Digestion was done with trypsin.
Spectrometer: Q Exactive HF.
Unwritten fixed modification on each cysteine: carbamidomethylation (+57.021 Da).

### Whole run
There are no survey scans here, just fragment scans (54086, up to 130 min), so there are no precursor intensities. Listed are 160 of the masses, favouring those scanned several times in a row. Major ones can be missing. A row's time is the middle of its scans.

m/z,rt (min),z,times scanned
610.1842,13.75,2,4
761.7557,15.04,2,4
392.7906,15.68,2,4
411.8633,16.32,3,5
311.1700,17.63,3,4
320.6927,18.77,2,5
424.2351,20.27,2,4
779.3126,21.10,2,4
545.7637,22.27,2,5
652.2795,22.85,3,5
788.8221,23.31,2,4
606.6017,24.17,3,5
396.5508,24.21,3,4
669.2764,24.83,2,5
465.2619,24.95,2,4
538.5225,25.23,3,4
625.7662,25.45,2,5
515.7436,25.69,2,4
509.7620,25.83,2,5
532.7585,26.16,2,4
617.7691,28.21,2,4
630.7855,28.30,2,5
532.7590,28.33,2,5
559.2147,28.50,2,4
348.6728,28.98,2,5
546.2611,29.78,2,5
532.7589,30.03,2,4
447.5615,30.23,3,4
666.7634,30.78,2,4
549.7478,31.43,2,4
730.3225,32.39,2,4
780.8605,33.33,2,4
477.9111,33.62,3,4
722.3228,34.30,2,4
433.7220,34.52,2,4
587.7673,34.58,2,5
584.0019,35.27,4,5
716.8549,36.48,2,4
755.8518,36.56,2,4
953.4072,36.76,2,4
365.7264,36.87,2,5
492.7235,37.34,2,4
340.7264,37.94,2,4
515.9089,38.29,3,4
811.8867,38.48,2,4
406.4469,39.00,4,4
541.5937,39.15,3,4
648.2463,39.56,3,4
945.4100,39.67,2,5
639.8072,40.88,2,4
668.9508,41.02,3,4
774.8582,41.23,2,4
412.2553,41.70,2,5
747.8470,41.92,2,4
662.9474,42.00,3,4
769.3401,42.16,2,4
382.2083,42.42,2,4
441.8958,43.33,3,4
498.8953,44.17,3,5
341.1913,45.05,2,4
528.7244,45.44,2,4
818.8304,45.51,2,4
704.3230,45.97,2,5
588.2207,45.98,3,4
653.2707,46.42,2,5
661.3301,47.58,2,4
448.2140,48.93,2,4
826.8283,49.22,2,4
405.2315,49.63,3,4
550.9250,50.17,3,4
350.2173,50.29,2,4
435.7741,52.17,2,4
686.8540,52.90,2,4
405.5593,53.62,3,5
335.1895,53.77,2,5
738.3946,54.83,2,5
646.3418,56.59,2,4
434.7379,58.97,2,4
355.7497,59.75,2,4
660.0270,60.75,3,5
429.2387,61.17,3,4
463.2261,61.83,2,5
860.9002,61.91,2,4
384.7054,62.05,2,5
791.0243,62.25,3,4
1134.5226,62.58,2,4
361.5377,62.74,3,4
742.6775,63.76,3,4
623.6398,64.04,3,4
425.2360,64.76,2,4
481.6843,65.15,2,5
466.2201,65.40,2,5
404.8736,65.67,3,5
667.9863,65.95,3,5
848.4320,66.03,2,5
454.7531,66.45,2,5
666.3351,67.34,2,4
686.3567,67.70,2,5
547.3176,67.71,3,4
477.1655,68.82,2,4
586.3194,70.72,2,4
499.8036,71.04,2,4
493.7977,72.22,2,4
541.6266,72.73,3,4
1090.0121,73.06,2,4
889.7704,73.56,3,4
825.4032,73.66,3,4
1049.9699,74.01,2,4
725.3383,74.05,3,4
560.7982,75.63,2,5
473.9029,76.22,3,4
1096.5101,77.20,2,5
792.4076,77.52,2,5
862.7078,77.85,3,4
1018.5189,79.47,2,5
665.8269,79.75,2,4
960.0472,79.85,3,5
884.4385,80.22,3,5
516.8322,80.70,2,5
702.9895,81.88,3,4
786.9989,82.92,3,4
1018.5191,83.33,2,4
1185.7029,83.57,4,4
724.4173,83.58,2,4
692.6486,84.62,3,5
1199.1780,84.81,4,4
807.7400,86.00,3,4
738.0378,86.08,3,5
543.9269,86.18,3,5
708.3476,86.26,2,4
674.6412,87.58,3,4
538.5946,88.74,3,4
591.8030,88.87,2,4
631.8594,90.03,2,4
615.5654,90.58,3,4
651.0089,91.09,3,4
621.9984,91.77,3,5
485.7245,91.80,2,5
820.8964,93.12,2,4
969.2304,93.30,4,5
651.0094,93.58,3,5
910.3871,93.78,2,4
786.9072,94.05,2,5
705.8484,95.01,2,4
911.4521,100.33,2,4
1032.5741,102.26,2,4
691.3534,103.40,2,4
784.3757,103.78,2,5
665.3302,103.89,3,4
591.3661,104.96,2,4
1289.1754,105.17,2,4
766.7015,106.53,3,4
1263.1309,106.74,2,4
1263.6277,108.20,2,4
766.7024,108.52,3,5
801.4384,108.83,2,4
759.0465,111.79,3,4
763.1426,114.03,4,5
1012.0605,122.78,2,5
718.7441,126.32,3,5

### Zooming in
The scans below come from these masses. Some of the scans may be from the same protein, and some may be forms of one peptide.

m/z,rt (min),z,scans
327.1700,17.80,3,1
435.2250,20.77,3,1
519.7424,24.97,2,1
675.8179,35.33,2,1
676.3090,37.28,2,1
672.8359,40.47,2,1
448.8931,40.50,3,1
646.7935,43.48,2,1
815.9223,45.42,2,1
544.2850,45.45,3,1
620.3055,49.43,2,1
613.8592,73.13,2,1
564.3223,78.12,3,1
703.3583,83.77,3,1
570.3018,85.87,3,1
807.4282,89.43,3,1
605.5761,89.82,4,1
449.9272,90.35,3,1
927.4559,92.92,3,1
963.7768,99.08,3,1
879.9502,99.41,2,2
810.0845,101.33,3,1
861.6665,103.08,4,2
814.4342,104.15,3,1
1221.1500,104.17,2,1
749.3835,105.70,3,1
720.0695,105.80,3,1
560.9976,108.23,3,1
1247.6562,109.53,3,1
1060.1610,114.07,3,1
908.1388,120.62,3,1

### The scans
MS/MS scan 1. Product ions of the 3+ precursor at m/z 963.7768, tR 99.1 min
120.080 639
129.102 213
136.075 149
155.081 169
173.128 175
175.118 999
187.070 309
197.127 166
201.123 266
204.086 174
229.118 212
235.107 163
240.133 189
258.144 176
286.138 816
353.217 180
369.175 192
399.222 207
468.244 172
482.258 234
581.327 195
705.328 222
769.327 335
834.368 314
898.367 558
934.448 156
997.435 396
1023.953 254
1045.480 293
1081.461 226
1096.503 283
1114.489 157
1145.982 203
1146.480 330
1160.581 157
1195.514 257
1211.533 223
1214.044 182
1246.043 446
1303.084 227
Call: EGVITVEDGTGLQDELDVVEGM[+15.9949]QFDR, carrying a sodium ion in place of a proton (+21.982 Da) at an undetermined site
Estimated probability: 90%
Other contenders: nothing close
Annotation: y1 (175.118) | b3 (286.138) | immonium F (120.080) | y7 (898.367) | y22^2 (1246.043) | y8 (997.435) | y6 (769.327) | y20^2+i (1146.480) | y7-CH4SO (834.368) | b2 (187.070) | y9 (1096.503) | int TV (201.123) | y21^2 (1195.514) | y18^2 (1023.953) | b5-H2O (482.258) | y19^2 (1081.461) | y10 (1211.533) | y6-CH4SO (705.328) | int VE (229.118) | b4 (399.222) | y20^2 (1145.982) | b6-H2O (581.327) | y22-CH4SO^2 (1214.044) | a3 (258.144) | int TV-CO (173.128)

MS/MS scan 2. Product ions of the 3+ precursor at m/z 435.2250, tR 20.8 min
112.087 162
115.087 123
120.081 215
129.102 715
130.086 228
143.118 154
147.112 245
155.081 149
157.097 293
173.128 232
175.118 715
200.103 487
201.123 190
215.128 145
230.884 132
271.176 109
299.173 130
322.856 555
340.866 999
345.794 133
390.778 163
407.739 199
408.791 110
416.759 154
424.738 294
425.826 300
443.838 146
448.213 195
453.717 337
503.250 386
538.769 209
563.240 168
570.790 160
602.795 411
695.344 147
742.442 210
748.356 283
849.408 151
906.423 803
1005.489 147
Call: VGAAVGTGKDTGDR
Estimated probability: 99%
Other contenders: nothing close
Annotation: y9 (906.423) | a2 (129.102) | y1 (175.118) | int GAA (200.103) | y13^2 (602.795) | y10^2 (503.250) | y9^2 (453.717) | b2 (157.097) | y7 (748.356) | y11^2 (538.769) | y4 (448.213) | y5 (563.240) | immonium R-NH3 (112.087) | y8 (849.408) | y10 (1005.489) | b4 (299.173) | a4 (271.176)

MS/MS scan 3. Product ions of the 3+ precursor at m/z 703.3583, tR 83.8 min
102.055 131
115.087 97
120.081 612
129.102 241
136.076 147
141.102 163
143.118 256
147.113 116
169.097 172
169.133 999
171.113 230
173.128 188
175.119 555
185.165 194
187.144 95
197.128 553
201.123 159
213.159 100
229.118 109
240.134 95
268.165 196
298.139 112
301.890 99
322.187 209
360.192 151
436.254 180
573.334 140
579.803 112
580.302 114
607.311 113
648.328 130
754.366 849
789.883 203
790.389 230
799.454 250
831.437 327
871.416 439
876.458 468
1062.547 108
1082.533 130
Call: GIPVYAPDNVNHPLW[+31.9898]VER
Estimated probability: 80%
Other contenders: nothing close
Annotation: y12^2 (754.366) | y1 (175.119) | y14^2 (871.416) | y6 (831.437) | a2 (143.118) | b2 (171.113) | y13^2+i (790.389) | y13^2 (789.883) | b3 (268.165) | int PVY (360.192) | immonium Y (136.076) | immonium E (102.055) | y10^2 (648.328) | y8 (1082.533)

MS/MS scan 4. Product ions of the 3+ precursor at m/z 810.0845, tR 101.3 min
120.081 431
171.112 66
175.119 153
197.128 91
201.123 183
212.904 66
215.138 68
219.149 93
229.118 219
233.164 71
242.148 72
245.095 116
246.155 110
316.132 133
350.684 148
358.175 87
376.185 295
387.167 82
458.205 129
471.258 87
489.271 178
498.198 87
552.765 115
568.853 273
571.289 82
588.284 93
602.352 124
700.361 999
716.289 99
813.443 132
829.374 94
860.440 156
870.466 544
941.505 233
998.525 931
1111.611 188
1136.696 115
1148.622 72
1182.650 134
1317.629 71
Call: EVFLIEEPM[+15.9949]AAAIGAGLPVEEAR
Estimated probability: 99%
Other contenders: nothing close
Annotation: y6 (700.361) | y10 (998.525) | y8 (870.466) | immonium F (120.081) | b3 (376.185) | y9 (941.505) | b2 (229.118) | y11 (1111.611) | a2 (201.123) | b4 (489.271) | b7 (860.440) | y1 (175.119) | y6^2 (350.684) | y12 (1182.650) | int PM[+15.9949]A (316.132) | y7 (813.443) | int PM[+15.9949]AAA (458.205) | b5 (602.352) | int PM[+15.9949] (245.095) | y2 (246.155) | int PV (197.128) | b3-H2O (358.175) | y9^2 (471.258) | int PM[+15.9949]AA (387.167) | int PM[+15.9949]AAAI (571.289) | int AIG (242.148) | b12 (1317.629) | int IG (171.112)

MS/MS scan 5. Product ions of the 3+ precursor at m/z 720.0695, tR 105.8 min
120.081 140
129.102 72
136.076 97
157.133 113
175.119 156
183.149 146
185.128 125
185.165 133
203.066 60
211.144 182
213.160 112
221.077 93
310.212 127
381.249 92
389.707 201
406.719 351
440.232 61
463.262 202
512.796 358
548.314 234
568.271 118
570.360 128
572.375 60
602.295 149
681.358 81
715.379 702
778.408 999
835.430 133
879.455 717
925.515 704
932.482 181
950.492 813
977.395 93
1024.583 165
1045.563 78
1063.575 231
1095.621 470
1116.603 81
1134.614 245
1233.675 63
Call: KCDVVLPLVAIATPIEYTR
Estimated probability: 99%
Other contenders: nothing close
Annotation: y6 (778.408) | y8 (950.492) | y7 (879.455) | b8 (925.515) | b6 (715.379) | b10 (1095.621) | b9^2 (512.796) | b7^2 (406.719) | y10 (1134.614) | b10^2 (548.314) | y9 (1063.575) | b8^2 (463.262) | y6^2 (389.707) | int LP (211.144) | y8-H2O (932.482) | b9 (1024.583) | y1 (175.119) | b5 (602.295) | int LP-CO (183.149) | int VL-CO (185.165) | int VLP (310.212) | int AI (185.128) | y4 (568.271) | int AI-CO (157.133) | int VL (213.160) | immonium Y (136.076) | int PLVA (381.249) | y5 (681.358) | y10-H2O (1116.603) | y9-H2O (1045.563) | y11 (1233.675) | y7^2 (440.232)

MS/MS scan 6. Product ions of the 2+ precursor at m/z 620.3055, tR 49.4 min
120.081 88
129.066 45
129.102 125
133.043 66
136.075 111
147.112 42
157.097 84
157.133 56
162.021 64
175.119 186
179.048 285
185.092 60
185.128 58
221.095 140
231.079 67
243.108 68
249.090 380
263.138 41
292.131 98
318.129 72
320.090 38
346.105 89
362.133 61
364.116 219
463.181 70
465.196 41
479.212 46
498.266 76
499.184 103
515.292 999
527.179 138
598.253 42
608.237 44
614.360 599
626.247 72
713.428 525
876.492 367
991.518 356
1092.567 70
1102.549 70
Call: M[+15.9949]TDYVVPSGVR
Estimated probability: 99%
Other contenders: nothing close
Annotation: y5 (515.292) | y6 (614.360) | y7 (713.428) | b2 (249.090) | y8 (876.492) | y9 (991.518) | b3 (364.116) | y1 (175.119) | a2 (221.095) | b4 (527.179) | int GV-CO (129.102) | immonium Y (136.075) | a4 (499.184) | b3-H2O (346.105) | int GV (157.097) | y5-NH3 (498.266) | b5 (626.247) | y10 (1092.567) | b4-CH4SO (463.181) | b2-H2O (231.079) | b2-CH4SO (185.092) | int TDYV (479.212) | b5-H2O (608.237) | a5 (598.253) | int YV (263.138)

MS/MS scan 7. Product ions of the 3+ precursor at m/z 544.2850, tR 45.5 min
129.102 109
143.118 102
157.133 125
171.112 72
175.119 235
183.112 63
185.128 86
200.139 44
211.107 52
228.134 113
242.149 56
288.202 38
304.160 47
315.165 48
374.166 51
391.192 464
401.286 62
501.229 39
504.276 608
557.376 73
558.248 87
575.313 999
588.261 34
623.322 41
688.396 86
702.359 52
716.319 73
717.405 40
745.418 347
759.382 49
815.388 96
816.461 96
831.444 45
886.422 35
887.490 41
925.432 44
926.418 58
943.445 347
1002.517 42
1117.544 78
Call: INSAKDDAAGLAISER
Estimated probability: 99%
Other contenders: nothing close
Annotation: y5 (575.313) | y4 (504.276) | y3 (391.192) | y7 (745.418) | b10 (943.445) | y1 (175.119) | int LA-CO (157.133) | b2 (228.134) | int GL-CO (143.118) | b8 (815.388) | y8 (816.461) | int LA (185.128) | y6 (688.396) | y11 (1117.544) | int GL (171.112) | b10-NH3 (926.418) | int AGL (242.149) | b2-NH3 (211.107) | y14^2 (702.359) | y3-NH3 (374.166) | y15^2 (759.382) | b3 (315.165) | y2 (304.160) | a2 (200.139) | b10-H2O (925.432) | y10 (1002.517) | y9 (887.490) | y12^2 (623.322) | b9 (886.422)
Likely interfering peptide: AGENCGVLLR [z=2] - y2 (288.202) | y3 (401.286) | y5 (557.376) | y6 (717.405) | y7 (831.444)

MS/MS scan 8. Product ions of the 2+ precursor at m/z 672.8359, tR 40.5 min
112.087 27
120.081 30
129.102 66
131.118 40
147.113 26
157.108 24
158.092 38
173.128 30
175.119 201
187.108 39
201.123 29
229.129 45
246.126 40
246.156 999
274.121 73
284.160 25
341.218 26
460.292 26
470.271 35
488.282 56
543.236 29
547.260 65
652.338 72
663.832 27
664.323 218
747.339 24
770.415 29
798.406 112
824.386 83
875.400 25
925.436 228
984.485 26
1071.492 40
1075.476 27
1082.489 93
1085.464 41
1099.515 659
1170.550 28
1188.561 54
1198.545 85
Call: RLAEQAEWDAR
Estimated probability: 99%
Other contenders: nothing close
Annotation: y2 (246.156) | b9 (1099.515) | precursor-NH3^2 (664.323) | y1 (175.119) | b7 (798.406) | b9-NH3 (1082.489) | b6-NH3 (652.338) | y4 (547.260) | y10 (1188.561) | y2-NH3 (229.129) | y1-NH3 (158.092) | b4 (470.271) | a7 (770.415) | b10 (1170.550) | precursor-H2O^2 (663.832) | y9 (1075.476) | immonium R-NH3 (112.087) | b8 (984.485) | y7 (875.400) | y6 (747.339) | y1-H2O (157.108)

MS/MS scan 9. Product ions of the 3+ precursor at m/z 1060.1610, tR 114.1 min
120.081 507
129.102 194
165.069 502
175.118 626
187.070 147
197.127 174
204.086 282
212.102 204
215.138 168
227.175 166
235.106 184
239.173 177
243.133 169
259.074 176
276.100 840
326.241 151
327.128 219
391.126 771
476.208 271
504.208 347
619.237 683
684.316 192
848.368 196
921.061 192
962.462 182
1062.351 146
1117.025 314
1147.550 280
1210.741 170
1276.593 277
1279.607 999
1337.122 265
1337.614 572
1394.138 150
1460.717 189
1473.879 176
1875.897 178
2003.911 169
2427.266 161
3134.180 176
Call: M[+15.9949]QDLDPVETQEWLDALESVLDKEGEDR isolated at M+2
Estimated probability: 90%
Other contenders: nothing close
Annotation: y22^2 (1279.607) | b2 (276.100) | b3 (391.126) | b5 (619.237) | y1 (175.118) | y23^2+i (1337.614) | b4 (504.208) | y19^2 (1117.025) | y10 (1147.550) | y11 (1276.593) | y4 (476.208) | y23^2 (1337.122) | b3-CH4SO (327.128) | b2-CH4SO (212.102) | y7 (848.368) | int PVETQE (684.316) | y13 (1460.717) | b2-NH3 (259.074) | int PV (197.127) | int LE (243.133) | int LE-CO (215.138) | int DA (187.070)

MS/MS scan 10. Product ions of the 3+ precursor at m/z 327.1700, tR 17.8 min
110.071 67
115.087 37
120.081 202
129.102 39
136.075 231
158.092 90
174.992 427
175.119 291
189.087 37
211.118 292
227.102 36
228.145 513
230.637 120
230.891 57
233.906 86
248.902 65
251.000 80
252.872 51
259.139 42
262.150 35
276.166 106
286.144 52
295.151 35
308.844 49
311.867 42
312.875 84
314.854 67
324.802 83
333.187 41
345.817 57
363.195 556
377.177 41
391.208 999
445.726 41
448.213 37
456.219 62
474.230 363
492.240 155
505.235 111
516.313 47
Call: ARYPESTR
Estimated probability: 99%
Other contenders: nothing close
Annotation: b3 (391.208) | y3 (363.195) | b2 (228.145) | y4-H2O (474.230) | b2-NH3 (211.118) | y1 (175.119) | immonium Y (136.075) | y4 (492.240) | y2 (276.166) | y1-NH3 (158.092) | y5-H2O^2 (286.144) | y2-NH3 (259.139) | y7-H2O^2 (445.726) | int ST (189.087) | int PE (227.102) | y5^2 (295.151)

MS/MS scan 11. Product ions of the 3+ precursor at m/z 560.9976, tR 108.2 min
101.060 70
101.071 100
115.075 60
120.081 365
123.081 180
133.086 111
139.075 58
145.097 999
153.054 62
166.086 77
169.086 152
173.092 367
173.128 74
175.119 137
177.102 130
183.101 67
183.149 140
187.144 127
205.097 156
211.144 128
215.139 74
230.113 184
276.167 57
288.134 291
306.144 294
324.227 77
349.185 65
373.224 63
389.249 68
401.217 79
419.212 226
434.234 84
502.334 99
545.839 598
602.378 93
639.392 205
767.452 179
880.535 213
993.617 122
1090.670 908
Call: TAGFTLPLLQHLITR
Estimated probability: 99%
Other contenders: nothing close
Annotation: a2 (145.097) | y9 (1090.670) | y9^2 (545.839) | b2 (173.092) | immonium F (120.081) | int GFT (306.144) | int GFT-H2O (288.134) | y7 (880.535) | y5 (639.392) | b3 (230.113) | y6 (767.452) | int GF (205.097) | int LP-CO (183.149) | y1 (175.119) | int GF-CO (177.102) | int LP (211.144) | int TL-CO (187.144) | y8 (993.617) | immonium Q (101.071) | y4 (502.334) | y10^2 (602.378) | int LPL (324.227) | int TL (215.139) | y3 (389.249) | y2 (276.167)

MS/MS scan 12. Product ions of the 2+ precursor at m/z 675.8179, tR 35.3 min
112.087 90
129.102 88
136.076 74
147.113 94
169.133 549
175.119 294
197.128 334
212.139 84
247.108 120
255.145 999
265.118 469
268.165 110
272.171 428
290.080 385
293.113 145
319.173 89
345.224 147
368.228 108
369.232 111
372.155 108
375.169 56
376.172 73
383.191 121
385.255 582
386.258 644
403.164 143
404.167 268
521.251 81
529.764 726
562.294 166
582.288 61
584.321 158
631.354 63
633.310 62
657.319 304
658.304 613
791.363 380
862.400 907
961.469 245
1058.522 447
Call: EYPVADNGSVSGR
Estimated probability: 99%
Other contenders: nothing close
Annotation: y9 (862.400) | y11^2 (529.764) | a2 (265.118) | y11 (1058.522) | y8 (791.363) | y1 (175.119) | y10 (961.469) | y6 (562.294) | b2 (293.113) | int PVAD (383.191) | int PVA (268.165) | b3-H2O (372.155) | immonium R-NH3 (112.087) | y3 (319.173) | y11-NH3^2 (521.251) | immonium Y (136.076)

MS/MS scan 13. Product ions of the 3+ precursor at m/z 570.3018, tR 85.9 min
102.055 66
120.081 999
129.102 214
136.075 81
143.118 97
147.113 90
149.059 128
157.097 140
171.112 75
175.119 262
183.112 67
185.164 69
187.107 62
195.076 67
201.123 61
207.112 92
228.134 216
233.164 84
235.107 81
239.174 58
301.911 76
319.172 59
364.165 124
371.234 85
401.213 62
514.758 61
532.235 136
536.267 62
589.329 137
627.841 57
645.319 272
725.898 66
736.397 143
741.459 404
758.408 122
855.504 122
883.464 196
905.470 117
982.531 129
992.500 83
Call: VGAVDGDIVFFGADKAK
Estimated probability: 90%
Other contenders: nothing close
Annotation: immonium F (120.081) | b3 (228.134) | a2 (129.102) | y8 (883.464) | y7 (736.397) | b2 (157.097) | y6 (589.329) | y9 (982.531) | int AV-CO (143.118) | y1 (147.113) | int AV (171.112) | y2-NH3 (201.123)

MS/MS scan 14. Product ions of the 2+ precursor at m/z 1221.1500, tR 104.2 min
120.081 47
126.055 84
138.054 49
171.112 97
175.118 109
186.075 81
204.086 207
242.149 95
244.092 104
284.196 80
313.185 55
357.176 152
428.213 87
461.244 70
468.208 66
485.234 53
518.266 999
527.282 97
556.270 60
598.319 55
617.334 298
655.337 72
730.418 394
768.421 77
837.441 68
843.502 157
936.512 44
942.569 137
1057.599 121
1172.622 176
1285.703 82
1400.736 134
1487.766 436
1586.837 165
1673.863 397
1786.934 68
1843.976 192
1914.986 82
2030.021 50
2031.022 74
Call: VALQDAGLSVSDIDDVILVGGQTR
Estimated probability: 99%
Other contenders: nothing close
Annotation: y5 (518.266) | y14 (1487.766) | y16 (1673.863) | y7 (730.418) | y6 (617.334) | y18 (1843.976) | y11 (1172.622) | y15 (1586.837) | y8 (843.502) | int LQD (357.176) | y9 (942.569) | y13 (1400.736) | y10 (1057.599) | y1 (175.118) | int QD (244.092) | b2 (171.112) | b5 (527.282) | int LQ (242.149) | int ALQD (428.213) | y19 (1914.986) | y12 (1285.703) | b3 (284.196) | b8 (768.421) | y20+i (2031.022) | b7 (655.337) | y4 (461.244) | y16^2 (837.441) | y17 (1786.934) | b6 (598.319) | int ALQ (313.185) | y20 (2030.021) | b10-H2O (936.512)

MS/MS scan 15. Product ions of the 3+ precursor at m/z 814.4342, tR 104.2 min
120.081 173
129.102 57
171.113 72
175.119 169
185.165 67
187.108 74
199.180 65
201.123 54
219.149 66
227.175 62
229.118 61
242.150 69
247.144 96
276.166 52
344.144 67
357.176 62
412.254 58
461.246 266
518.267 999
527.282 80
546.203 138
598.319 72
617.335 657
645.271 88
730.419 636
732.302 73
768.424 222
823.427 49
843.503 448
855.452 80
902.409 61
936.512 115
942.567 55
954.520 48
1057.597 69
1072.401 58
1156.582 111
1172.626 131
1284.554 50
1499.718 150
The same neutral mass as scan 14, at another charge and at about the same time. The peaks in common include scan 14's y4, y5, y6, y7, y8, y9, y10 and y11.
Call: VALQDAGLSVSDIDDVILVGGQTR
Estimated probability: 99%
Other contenders: nothing close
Annotation: y5 (518.267) | y6 (617.335) | y7 (730.419) | y8 (843.503) | y4 (461.246) | b8 (768.424) | y1 (175.119) | b15 (1499.718) | y11 (1172.626) | b10-H2O (936.512) | b12 (1156.582) | b5 (527.282) | b9 (855.452) | int SV (187.108) | b6 (598.319) | b2 (171.113) | y10 (1057.597) | int LQ (242.150) | int DID (344.144) | int IL-CO (199.180) | int LQD (357.176) | int IL (227.175) | int DI (229.118) | b4 (412.254) | y9 (942.567) | int LS (201.123) | y2 (276.166) | b10 (954.520)

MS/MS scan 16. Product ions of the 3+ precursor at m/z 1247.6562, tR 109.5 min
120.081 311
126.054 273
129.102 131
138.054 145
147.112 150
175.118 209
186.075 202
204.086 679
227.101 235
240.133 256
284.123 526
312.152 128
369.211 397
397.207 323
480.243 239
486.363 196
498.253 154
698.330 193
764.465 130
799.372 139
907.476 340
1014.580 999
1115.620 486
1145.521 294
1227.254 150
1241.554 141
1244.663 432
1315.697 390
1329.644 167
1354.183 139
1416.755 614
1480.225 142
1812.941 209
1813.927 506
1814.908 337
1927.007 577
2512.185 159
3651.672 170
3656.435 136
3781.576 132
Call: GTVLNLALGFSHPVDYELPEGITAETPSQTDILIK isolated at M+2
Estimated probability: 90%
Other contenders: nothing close
Annotation: y9 (1014.580) | y13 (1416.755) | b18 (1927.007) | int PEG (284.123) | b17 (1813.927) | y10 (1115.620) | y11 (1244.663) | y12 (1315.697) | b17^2 (907.476) | int LPEG (397.207) | immonium F (120.081) | b3-H2O (240.133) | int PE (227.101) | y17 (1812.941) | y4 (486.363) | int PEGIT (498.253) | y1 (147.112) | b26-H2O^2 (1354.183) | y1-H2O (129.102) | b8-H2O (764.465) | int PVD (312.152)

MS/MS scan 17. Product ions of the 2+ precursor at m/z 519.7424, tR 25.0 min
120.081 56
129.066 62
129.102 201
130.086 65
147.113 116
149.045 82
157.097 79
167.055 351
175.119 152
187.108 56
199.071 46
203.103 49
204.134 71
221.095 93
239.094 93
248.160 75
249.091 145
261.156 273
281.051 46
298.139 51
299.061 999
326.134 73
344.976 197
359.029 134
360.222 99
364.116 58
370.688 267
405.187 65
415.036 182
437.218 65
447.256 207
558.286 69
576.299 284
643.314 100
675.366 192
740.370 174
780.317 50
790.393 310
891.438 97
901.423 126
Call: M[+15.9949]TDVESVGGK
Estimated probability: 99%
Other contenders: nothing close
Annotation: y8 (790.393) | y6 (576.299) | y3 (261.156) | y5 (447.256) | y1-H2O (129.102) | y7 (675.366) | b2 (249.091) | y1 (147.113) | y4 (360.222) | y9 (891.438) | a2 (221.095) | y2 (204.134) | y6-H2O (558.286) | y1-NH3 (130.086) | y9-H2O^2 (437.218) | b3 (364.116) | y2-NH3 (187.108)

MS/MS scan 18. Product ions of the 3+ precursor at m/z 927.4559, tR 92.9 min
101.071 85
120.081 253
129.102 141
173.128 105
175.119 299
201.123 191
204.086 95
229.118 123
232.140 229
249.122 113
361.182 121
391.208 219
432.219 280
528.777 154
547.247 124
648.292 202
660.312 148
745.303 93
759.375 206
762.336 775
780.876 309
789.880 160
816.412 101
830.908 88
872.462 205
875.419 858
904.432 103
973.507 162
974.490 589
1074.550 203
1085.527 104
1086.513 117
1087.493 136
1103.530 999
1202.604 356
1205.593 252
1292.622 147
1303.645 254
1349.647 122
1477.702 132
Call: AYRPGDVLTTMSGQTVEVLNTDAEGR
Estimated probability: 99%
Other contenders: nothing close
Annotation: y10 (1103.530) | y8 (875.419) | y7 (762.336) | y9 (974.490) | y11 (1202.604) | b15-H2O^2 (780.876) | y1 (175.119) | y4 (432.219) | y12 (1303.645) | b11 (1205.593) | y2 (232.140) | b3 (391.208) | b7 (759.375) | b8 (872.462) | b10 (1074.550) | y6 (648.292) | int TV (201.123) | b9 (973.507) | b15^2 (789.880) | b10-H2O^2 (528.777) | b6 (660.312) | b12 (1292.622) | b14 (1477.702) | y5 (547.247) | int VE (229.118) | b13 (1349.647) | y3 (361.182) | y10-NH3 (1086.513) | int TV-CO (173.128) | y10-H2O (1085.527) | y17^2 (904.432) | y7-NH3 (745.303) | b16-NH3^2 (830.908) | immonium Q (101.071)

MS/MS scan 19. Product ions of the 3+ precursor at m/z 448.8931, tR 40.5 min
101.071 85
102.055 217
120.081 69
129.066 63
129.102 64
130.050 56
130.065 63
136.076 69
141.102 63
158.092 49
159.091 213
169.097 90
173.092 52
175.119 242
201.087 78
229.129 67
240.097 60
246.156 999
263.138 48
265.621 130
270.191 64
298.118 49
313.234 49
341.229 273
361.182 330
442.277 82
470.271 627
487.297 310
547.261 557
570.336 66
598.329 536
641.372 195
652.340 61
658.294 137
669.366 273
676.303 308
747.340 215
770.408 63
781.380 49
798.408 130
The same neutral mass as scan 8, in a different charge state and at about the same time. Recurring here: scan 8's b4, b7, y1, y2, y4 and y6.
Call: RLAEQAEWDAR
Estimated probability: 99%
Other contenders: nothing close
Annotation: y2 (246.156) | b4 (470.271) | y4 (547.261) | b5 (598.329) | y3 (361.182) | y5 (676.303) | b3 (341.229) | b6 (669.366) | y1 (175.119) | immonium E (102.055) | y6 (747.340) | immonium W (159.091) | a6 (641.372) | y5-H2O (658.294) | y4-NH3^2 (265.621) | b7 (798.408) | immonium Q (101.071) | a4 (442.277) | int AE (201.087) | y2-NH3 (229.129) | a5 (570.336) | b2 (270.191) | a7 (770.408) | b6-NH3 (652.340) | int AE-CO (173.092) | a3 (313.234) | y1-NH3 (158.092) | b7-NH3 (781.380)

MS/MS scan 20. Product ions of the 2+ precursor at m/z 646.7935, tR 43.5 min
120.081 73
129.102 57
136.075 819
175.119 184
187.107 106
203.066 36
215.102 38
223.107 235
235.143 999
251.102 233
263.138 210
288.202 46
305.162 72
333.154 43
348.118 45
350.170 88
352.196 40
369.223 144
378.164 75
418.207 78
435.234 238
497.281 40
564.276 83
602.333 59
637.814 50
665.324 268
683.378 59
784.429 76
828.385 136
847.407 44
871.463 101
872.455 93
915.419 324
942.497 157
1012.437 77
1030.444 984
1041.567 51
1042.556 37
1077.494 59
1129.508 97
Call: YVDSYTQ[+0.9840]PYR
Estimated probability: 99%
Other contenders: nothing close
Annotation: a2 (235.143) | y8 (1030.444) | immonium Y (136.075) | y7 (915.419) | y5 (665.324) | y3 (435.234) | int SY-CO (223.107) | int SY (251.102) | b2 (263.138) | y1 (175.119) | y6 (828.385) | int VD-CO (187.107) | y9 (1129.508) | a3 (350.170) | y4 (564.276) | y3-NH3 (418.207) | y8-H2O (1012.437) | b3 (378.164) | int VD (215.102) | int DS (203.066)

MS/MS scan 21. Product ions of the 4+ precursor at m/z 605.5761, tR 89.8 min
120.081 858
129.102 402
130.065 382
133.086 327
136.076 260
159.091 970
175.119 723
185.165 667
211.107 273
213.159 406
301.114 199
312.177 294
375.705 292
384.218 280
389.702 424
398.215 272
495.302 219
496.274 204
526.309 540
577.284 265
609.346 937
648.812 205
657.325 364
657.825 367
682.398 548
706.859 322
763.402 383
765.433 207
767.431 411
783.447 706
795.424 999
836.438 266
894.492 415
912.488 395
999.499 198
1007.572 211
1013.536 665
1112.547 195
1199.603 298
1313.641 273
Call: GRAPLNWVLVNGETETGVTLHR
Estimated probability: 99%
Other contenders: nothing close
Annotation: b7 (795.424) | immonium W (159.091) | b6 (609.346) | y1 (175.119) | y7 (783.447) | int VL-CO (185.165) | y9 (1013.536) | y6 (682.398) | y4 (526.309) | b7-NH3^2 (389.702) | b8 (894.492) | a7 (767.431) | int VL (213.159) | y8 (912.488) | y14^2 (763.402) | y12^2+i (657.825) | y12^2 (657.325) | y13^2 (706.859) | y11 (1199.603) | y2 (312.177) | y12 (1313.641) | b7^2 (398.215) | b5 (495.302) | b9 (1007.572) | y7-H2O (765.433) | y12-NH3^2 (648.812) | int NGE (301.114)

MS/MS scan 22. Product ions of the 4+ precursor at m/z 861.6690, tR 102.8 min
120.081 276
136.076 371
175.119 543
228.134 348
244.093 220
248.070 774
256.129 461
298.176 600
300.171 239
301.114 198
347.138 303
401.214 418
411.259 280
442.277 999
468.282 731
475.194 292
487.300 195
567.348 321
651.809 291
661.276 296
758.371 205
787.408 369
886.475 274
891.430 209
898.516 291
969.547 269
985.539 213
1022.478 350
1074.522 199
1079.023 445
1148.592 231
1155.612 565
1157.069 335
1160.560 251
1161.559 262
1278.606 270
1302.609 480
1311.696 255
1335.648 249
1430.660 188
Call: SCVQWLIDQGVLFDTHIQPNGEESYHLTR isolated at M+1
Estimated probability: 90%
Other contenders: nothing close
Annotation: b2 (248.070) | y1 (175.119) | y11 (1302.609) | y18^2 (1079.023) | immonium Y (136.076) | y17^2 (1022.478) | y20^2 (1157.069) | b3 (347.138) | b5 (661.276) | b4 (475.194) | y11^2 (651.809) | immonium F (120.081) | y22^2 (1278.606) | y15^2 (891.430) | int DQG (301.114) | y12 (1430.660)

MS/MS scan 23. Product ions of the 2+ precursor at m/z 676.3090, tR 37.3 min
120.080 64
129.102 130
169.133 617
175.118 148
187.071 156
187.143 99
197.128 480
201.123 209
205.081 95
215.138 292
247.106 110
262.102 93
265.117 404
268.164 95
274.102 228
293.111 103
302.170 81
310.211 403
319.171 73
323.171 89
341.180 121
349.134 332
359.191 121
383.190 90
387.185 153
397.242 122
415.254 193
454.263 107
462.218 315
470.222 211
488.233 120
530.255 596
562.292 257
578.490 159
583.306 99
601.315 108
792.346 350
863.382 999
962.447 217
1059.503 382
Compared with scan 12, this peptide measures about 0.98 Da heavier. Recurring here: that scan's b2, y1, y3 and y6. Shifted by that mass, divided by the ion's charge: that scan's y8 to 792.346, y9 to 863.382, y10 to 962.447, y11 to 1059.503, y11^2 to 530.255.
Call: EYPVADN[+0.9840]GSVSGR
Estimated probability: 95%
Other contenders: nothing close
Annotation: y9 (863.382) | y11^2 (530.255) | a2 (265.117) | y11 (1059.503) | y8 (792.346) | y6 (562.292) | y10 (962.447) | y1 (175.118) | b2 (293.111) | int PVA (268.164) | int PVAD (383.190) | y3 (319.171)

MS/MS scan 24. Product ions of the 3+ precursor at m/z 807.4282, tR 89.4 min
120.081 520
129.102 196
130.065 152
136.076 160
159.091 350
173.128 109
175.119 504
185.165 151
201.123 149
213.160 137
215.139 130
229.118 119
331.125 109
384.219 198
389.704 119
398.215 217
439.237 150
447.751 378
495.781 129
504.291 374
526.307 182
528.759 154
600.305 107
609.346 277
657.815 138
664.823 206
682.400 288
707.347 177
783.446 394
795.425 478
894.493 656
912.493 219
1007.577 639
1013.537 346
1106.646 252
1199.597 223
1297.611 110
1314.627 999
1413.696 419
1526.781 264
Relative to scan 21, this peptide measures about 0.99 Da heavier. Shared peaks include scan 21's b9, y1, y4, y6, y7, y8, y9 and y11. Shifted by that mass, divided by the ion's charge: that scan's y12 to 1314.627, y12^2 to 657.815, y13^2 to 707.347.
Call: GRAPLNWVLVN[+0.9840]GETETGVTLHR
Estimated probability: 99%
Other contenders: nothing close
Annotation: y12 (1314.627) | b8 (894.493) | b9 (1007.577) | y1 (175.119) | b7 (795.425) | y13 (1413.696) | y7 (783.446) | b8^2 (447.751) | b9^2 (504.291) | immonium W (159.091) | y9 (1013.537) | y6 (682.400) | b6 (609.346) | y14 (1526.781) | b10 (1106.646) | y11 (1199.597) | y8 (912.493) | b7^2 (398.215) | y4 (526.307) | y13^2 (707.347) | int VL-CO (185.165) | b8-NH3^2 (439.237) | int VT (201.123) | y12^2 (657.815) | int VL (213.160) | int TL (215.139) | b9-NH3^2 (495.781) | b7-NH3^2 (389.704) | y12-NH3 (1297.611) | int VT-CO (173.128) | y11^2 (600.305)

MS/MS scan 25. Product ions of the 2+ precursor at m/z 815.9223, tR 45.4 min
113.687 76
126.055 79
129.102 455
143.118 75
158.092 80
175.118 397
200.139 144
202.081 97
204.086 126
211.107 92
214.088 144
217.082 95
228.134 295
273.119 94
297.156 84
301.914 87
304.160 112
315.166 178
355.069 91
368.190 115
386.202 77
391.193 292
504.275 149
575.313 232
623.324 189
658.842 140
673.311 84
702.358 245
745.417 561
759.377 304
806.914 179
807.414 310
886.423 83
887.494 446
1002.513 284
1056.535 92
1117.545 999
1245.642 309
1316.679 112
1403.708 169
The same neutral mass as scan 7, in a different charge state and at about the same time. Recurring here: that scan's y5, y7, y9, y10, y11, y12^2, y14^2 and y15^2.
Call: INSAKDDAAGLAISER
Estimated probability: 99%
Other contenders: nothing close
Annotation: y11 (1117.545) | y7 (745.417) | y9 (887.494) | y1 (175.118) | precursor-NH3^2 (807.414) | y12 (1245.642) | y15^2 (759.377) | b2 (228.134) | y3 (391.193) | y10 (1002.513) | y14^2 (702.358) | y5 (575.313) | y12^2 (623.324) | precursor-H2O^2 (806.914) | b3 (315.166) | y14 (1403.708) | y4 (504.275) | a2 (200.139) | y13^2 (658.842) | b4-H2O (368.190) | y13 (1316.679) | y2 (304.160) | int NS (202.081) | int SE (217.082) | int NSA (273.119) | b2-NH3 (211.107) | b11 (1056.535) | b3-H2O (297.156) | b9 (886.423) | y1-NH3 (158.092) | b4 (386.202)

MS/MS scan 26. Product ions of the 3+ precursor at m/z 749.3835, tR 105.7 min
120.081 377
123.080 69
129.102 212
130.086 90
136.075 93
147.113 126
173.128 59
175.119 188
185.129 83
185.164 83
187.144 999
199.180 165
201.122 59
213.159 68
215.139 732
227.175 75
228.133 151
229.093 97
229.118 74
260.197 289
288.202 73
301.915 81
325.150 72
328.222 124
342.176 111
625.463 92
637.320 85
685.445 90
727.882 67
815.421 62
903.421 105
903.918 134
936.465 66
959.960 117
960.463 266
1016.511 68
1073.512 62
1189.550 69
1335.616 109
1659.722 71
Call: TLILNNLEFDHADIFDDLK
Estimated probability: 99%
Other contenders: nothing close
Annotation: a2 (187.144) | b2 (215.139) | immonium F (120.081) | y2 (260.197) | y16^2+i (960.463) | y1-H2O (129.102) | int LI-CO (199.180) | int LN (228.133) | y15^2+i (903.918) | y1 (147.113) | b3 (328.222) | y16^2 (959.960) | int LNN (342.176) | y11 (1335.616) | y15^2 (903.421) | int NN (229.093) | y1-NH3 (130.086) | y5 (637.320) | int LI (227.175) | int DI (229.118) | y17^2 (1016.511) | y8 (936.465) | y9 (1073.512) | int DI-CO (201.122)

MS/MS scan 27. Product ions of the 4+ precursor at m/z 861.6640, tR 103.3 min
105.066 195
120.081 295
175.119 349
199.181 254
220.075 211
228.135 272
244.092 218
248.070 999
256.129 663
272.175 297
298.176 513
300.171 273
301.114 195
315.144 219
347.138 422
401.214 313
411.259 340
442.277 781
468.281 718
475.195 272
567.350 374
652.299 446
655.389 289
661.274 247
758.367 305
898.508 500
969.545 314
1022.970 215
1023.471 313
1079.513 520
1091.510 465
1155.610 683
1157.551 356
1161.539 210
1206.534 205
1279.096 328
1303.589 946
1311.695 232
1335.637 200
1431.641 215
Call: SCVQWLIDQGVLFDTHIQPN[+0.9840]GEESYHLTR
Estimated probability: 98%
Other contenders: nothing close
Annotation: b2 (248.070) | y11 (1303.589) | y18^2 (1079.513) | y9 (1091.510) | y11^2 (652.299) | b3 (347.138) | y20^2 (1157.551) | y1 (175.119) | y22^2 (1279.096) | y17^2+i (1023.471) | int WL-CO (272.175) | immonium F (120.081) | int WL (300.171) | int VQ (228.135) | b4 (475.195) | b5 (661.274) | int QW (315.144) | int DQ (244.092) | y12 (1431.641) | y17^2 (1022.970) | a2 (220.075) | y10 (1206.534) | y23^2 (1335.637) | int DQG (301.114)

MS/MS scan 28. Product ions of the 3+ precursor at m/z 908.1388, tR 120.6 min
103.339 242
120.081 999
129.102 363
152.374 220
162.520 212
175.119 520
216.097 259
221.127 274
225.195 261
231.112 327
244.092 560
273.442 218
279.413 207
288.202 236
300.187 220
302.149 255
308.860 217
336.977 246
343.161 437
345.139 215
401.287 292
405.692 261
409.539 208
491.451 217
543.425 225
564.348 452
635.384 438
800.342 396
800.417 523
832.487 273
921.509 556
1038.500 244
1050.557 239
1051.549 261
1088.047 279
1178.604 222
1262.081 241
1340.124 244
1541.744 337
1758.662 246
Call: NEVTGANVLVAIFSEQESQAAYLLR
Estimated probability: 90%
Other contenders: nothing close
Annotation: immonium F (120.081) | b2 (244.092) | y8 (921.509) | y1 (175.119) | y4 (564.348) | y5 (635.384) | b3 (343.161) | y13 (1541.744) | y3 (401.287) | b11-NH3 (1051.549) | a2 (216.097) | y9 (1050.557) | y2 (288.202) | y10 (1178.604) | int SEQ (345.139)

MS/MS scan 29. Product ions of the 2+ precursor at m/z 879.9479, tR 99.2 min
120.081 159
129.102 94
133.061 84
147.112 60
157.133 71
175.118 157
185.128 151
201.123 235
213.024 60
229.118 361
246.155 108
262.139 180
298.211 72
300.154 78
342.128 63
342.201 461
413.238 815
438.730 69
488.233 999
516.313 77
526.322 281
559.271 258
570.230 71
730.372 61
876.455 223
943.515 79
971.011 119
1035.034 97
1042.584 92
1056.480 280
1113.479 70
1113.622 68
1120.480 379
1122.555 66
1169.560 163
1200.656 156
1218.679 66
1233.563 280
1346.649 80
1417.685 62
Call: DIIAILGM[+15.9949]DELAPEDK
Estimated probability: 99%
Other contenders: nothing close
Annotation: y4 (488.233) | b4 (413.238) | b3 (342.201) | y10 (1120.480) | b2 (229.118) | b5 (526.322) | y11 (1233.563) | y10-CH4SO (1056.480) | y5 (559.271) | a2 (201.123) | y2 (262.139) | y11-CH4SO (1169.560) | int IA (185.128) | y1-H2O (129.102) | y12 (1346.649) | int IIA (298.211) | int IA-CO (157.133) | int PED (342.128) | y13 (1417.685) | y1 (147.112)

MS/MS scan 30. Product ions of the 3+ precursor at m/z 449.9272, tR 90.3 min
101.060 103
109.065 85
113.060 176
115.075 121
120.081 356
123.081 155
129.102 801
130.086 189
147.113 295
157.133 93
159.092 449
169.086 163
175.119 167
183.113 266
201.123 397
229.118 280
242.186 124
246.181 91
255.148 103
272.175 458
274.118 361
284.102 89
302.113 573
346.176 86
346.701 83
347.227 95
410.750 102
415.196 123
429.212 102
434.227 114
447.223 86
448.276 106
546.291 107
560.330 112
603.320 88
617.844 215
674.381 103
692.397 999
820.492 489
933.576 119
Call: LDWIKPFTTVK
Estimated probability: 99%
Other contenders: nothing close
Annotation: y6 (692.397) | y1-H2O (129.102) | int DW (302.113) | y7 (820.492) | immonium W (159.092) | a2 (201.123) | int DW-CO (274.118) | immonium F (120.081) | y1 (147.113) | b2 (229.118) | y10^2 (617.844) | y1-NH3 (130.086) | int IK (242.186) | b3 (415.196) | y8 (933.576) | y9^2 (560.330) | int PFTTV (546.291) | y4 (448.276) | y6-H2O (674.381) | y7^2 (410.750) | y3 (347.227) | y2 (246.181) | int PFT (346.176) | int PFTT (447.223) | y6^2 (346.701)

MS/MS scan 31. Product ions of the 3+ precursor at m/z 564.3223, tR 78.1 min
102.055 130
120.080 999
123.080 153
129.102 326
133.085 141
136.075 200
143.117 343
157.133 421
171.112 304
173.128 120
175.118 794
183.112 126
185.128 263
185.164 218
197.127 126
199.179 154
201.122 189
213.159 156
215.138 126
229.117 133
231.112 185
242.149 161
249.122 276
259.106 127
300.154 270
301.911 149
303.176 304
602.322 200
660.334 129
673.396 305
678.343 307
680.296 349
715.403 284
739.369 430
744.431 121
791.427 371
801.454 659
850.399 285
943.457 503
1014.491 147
Call: KPTTYSIVGAGSQILR
Estimated probability: 90%
Other contenders: nothing close
Annotation: y1 (175.118) | y8 (801.454) | b7 (791.427) | b6 (678.343) | y6 (673.396) | int PTT (300.154) | immonium Y (136.075) | b6-H2O (660.334) | y7 (744.431)

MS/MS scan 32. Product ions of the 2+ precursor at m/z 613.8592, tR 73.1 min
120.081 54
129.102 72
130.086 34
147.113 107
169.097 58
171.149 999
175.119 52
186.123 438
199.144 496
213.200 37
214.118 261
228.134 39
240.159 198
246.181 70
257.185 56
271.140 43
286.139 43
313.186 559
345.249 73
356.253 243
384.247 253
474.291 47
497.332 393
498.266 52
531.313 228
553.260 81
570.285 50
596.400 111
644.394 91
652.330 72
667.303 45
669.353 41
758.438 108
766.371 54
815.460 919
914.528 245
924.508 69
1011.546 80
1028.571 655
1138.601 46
Call: VVNVGNLGDIVK
Estimated probability: 75%
Other contenders: nothing close
Annotation: a2 (171.149) | y8 (815.460) | y10 (1028.571) | b3 (313.186) | b2 (199.144) | int VN-CO (186.123) | int VN (214.118) | y9 (914.528) | y5 (531.313) | y7 (758.438) | y1 (147.113) | y6 (644.394) | y10-NH3 (1011.546) | y1-H2O (129.102) | y2 (246.181) | y4 (474.291) | int LGD (286.139) | int NVG (271.140) | int NL (228.134) | y1-NH3 (130.086)

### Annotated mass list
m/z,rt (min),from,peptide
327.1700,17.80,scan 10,ARYPESTR
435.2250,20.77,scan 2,VGAAVGTGKDTGDR
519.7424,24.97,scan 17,M[+15.9949]TDVESVGGK
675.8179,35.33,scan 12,EYPVADNGSVSGR
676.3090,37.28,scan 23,EYPVADN[+0.9840]GSVSGR
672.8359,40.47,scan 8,RLAEQAEWDAR
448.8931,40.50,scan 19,RLAEQAEWDAR
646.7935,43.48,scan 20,YVDSYTQ[+0.9840]PYR
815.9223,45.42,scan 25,INSAKDDAAGLAISER
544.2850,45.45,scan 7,INSAKDDAAGLAISER
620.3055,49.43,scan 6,M[+15.9949]TDYVVPSGVR
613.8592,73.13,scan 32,VVNVGNLGDIVK (uncertain)
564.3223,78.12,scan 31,KPTTYSIVGAGSQILR
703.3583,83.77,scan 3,GIPVYAPDNVNHPLW[+31.9898]VER (uncertain)
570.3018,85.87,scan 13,VGAVDGDIVFFGADKAK
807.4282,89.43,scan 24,GRAPLNWVLVN[+0.9840]GETETGVTLHR
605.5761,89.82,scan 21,GRAPLNWVLVNGETETGVTLHR
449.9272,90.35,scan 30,LDWIKPFTTVK
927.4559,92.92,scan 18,AYRPGDVLTTMSGQTVEVLNTDAEGR
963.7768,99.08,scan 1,"EGVITVEDGTGLQDELDVVEGM[+15.9949]QFDR plus a sodium ion in place of a proton (+21.982 Da), site not determined"
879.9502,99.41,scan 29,DIIAILGM[+15.9949]DELAPEDK
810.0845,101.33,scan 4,EVFLIEEPM[+15.9949]AAAIGAGLPVEEAR
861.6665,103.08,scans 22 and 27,SCVQWLIDQGVLFDTHIQPN[+0.9840]GEESYHLTR
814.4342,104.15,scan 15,VALQDAGLSVSDIDDVILVGGQTR
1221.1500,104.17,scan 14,VALQDAGLSVSDIDDVILVGGQTR
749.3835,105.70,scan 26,TLILNNLEFDHADIFDDLK
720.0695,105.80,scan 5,KCDVVLPLVAIATPIEYTR
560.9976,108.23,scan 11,TAGFTLPLLQHLITR
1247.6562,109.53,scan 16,GTVLNLALGFSHPVDYELPEGITAETPSQTDILIK isolated at M+2
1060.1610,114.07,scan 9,M[+15.9949]QDLDPVETQEWLDALESVLDKEGEDR isolated at M+2
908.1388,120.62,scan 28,NEVTGANVLVAIFSEQESQAAYLLR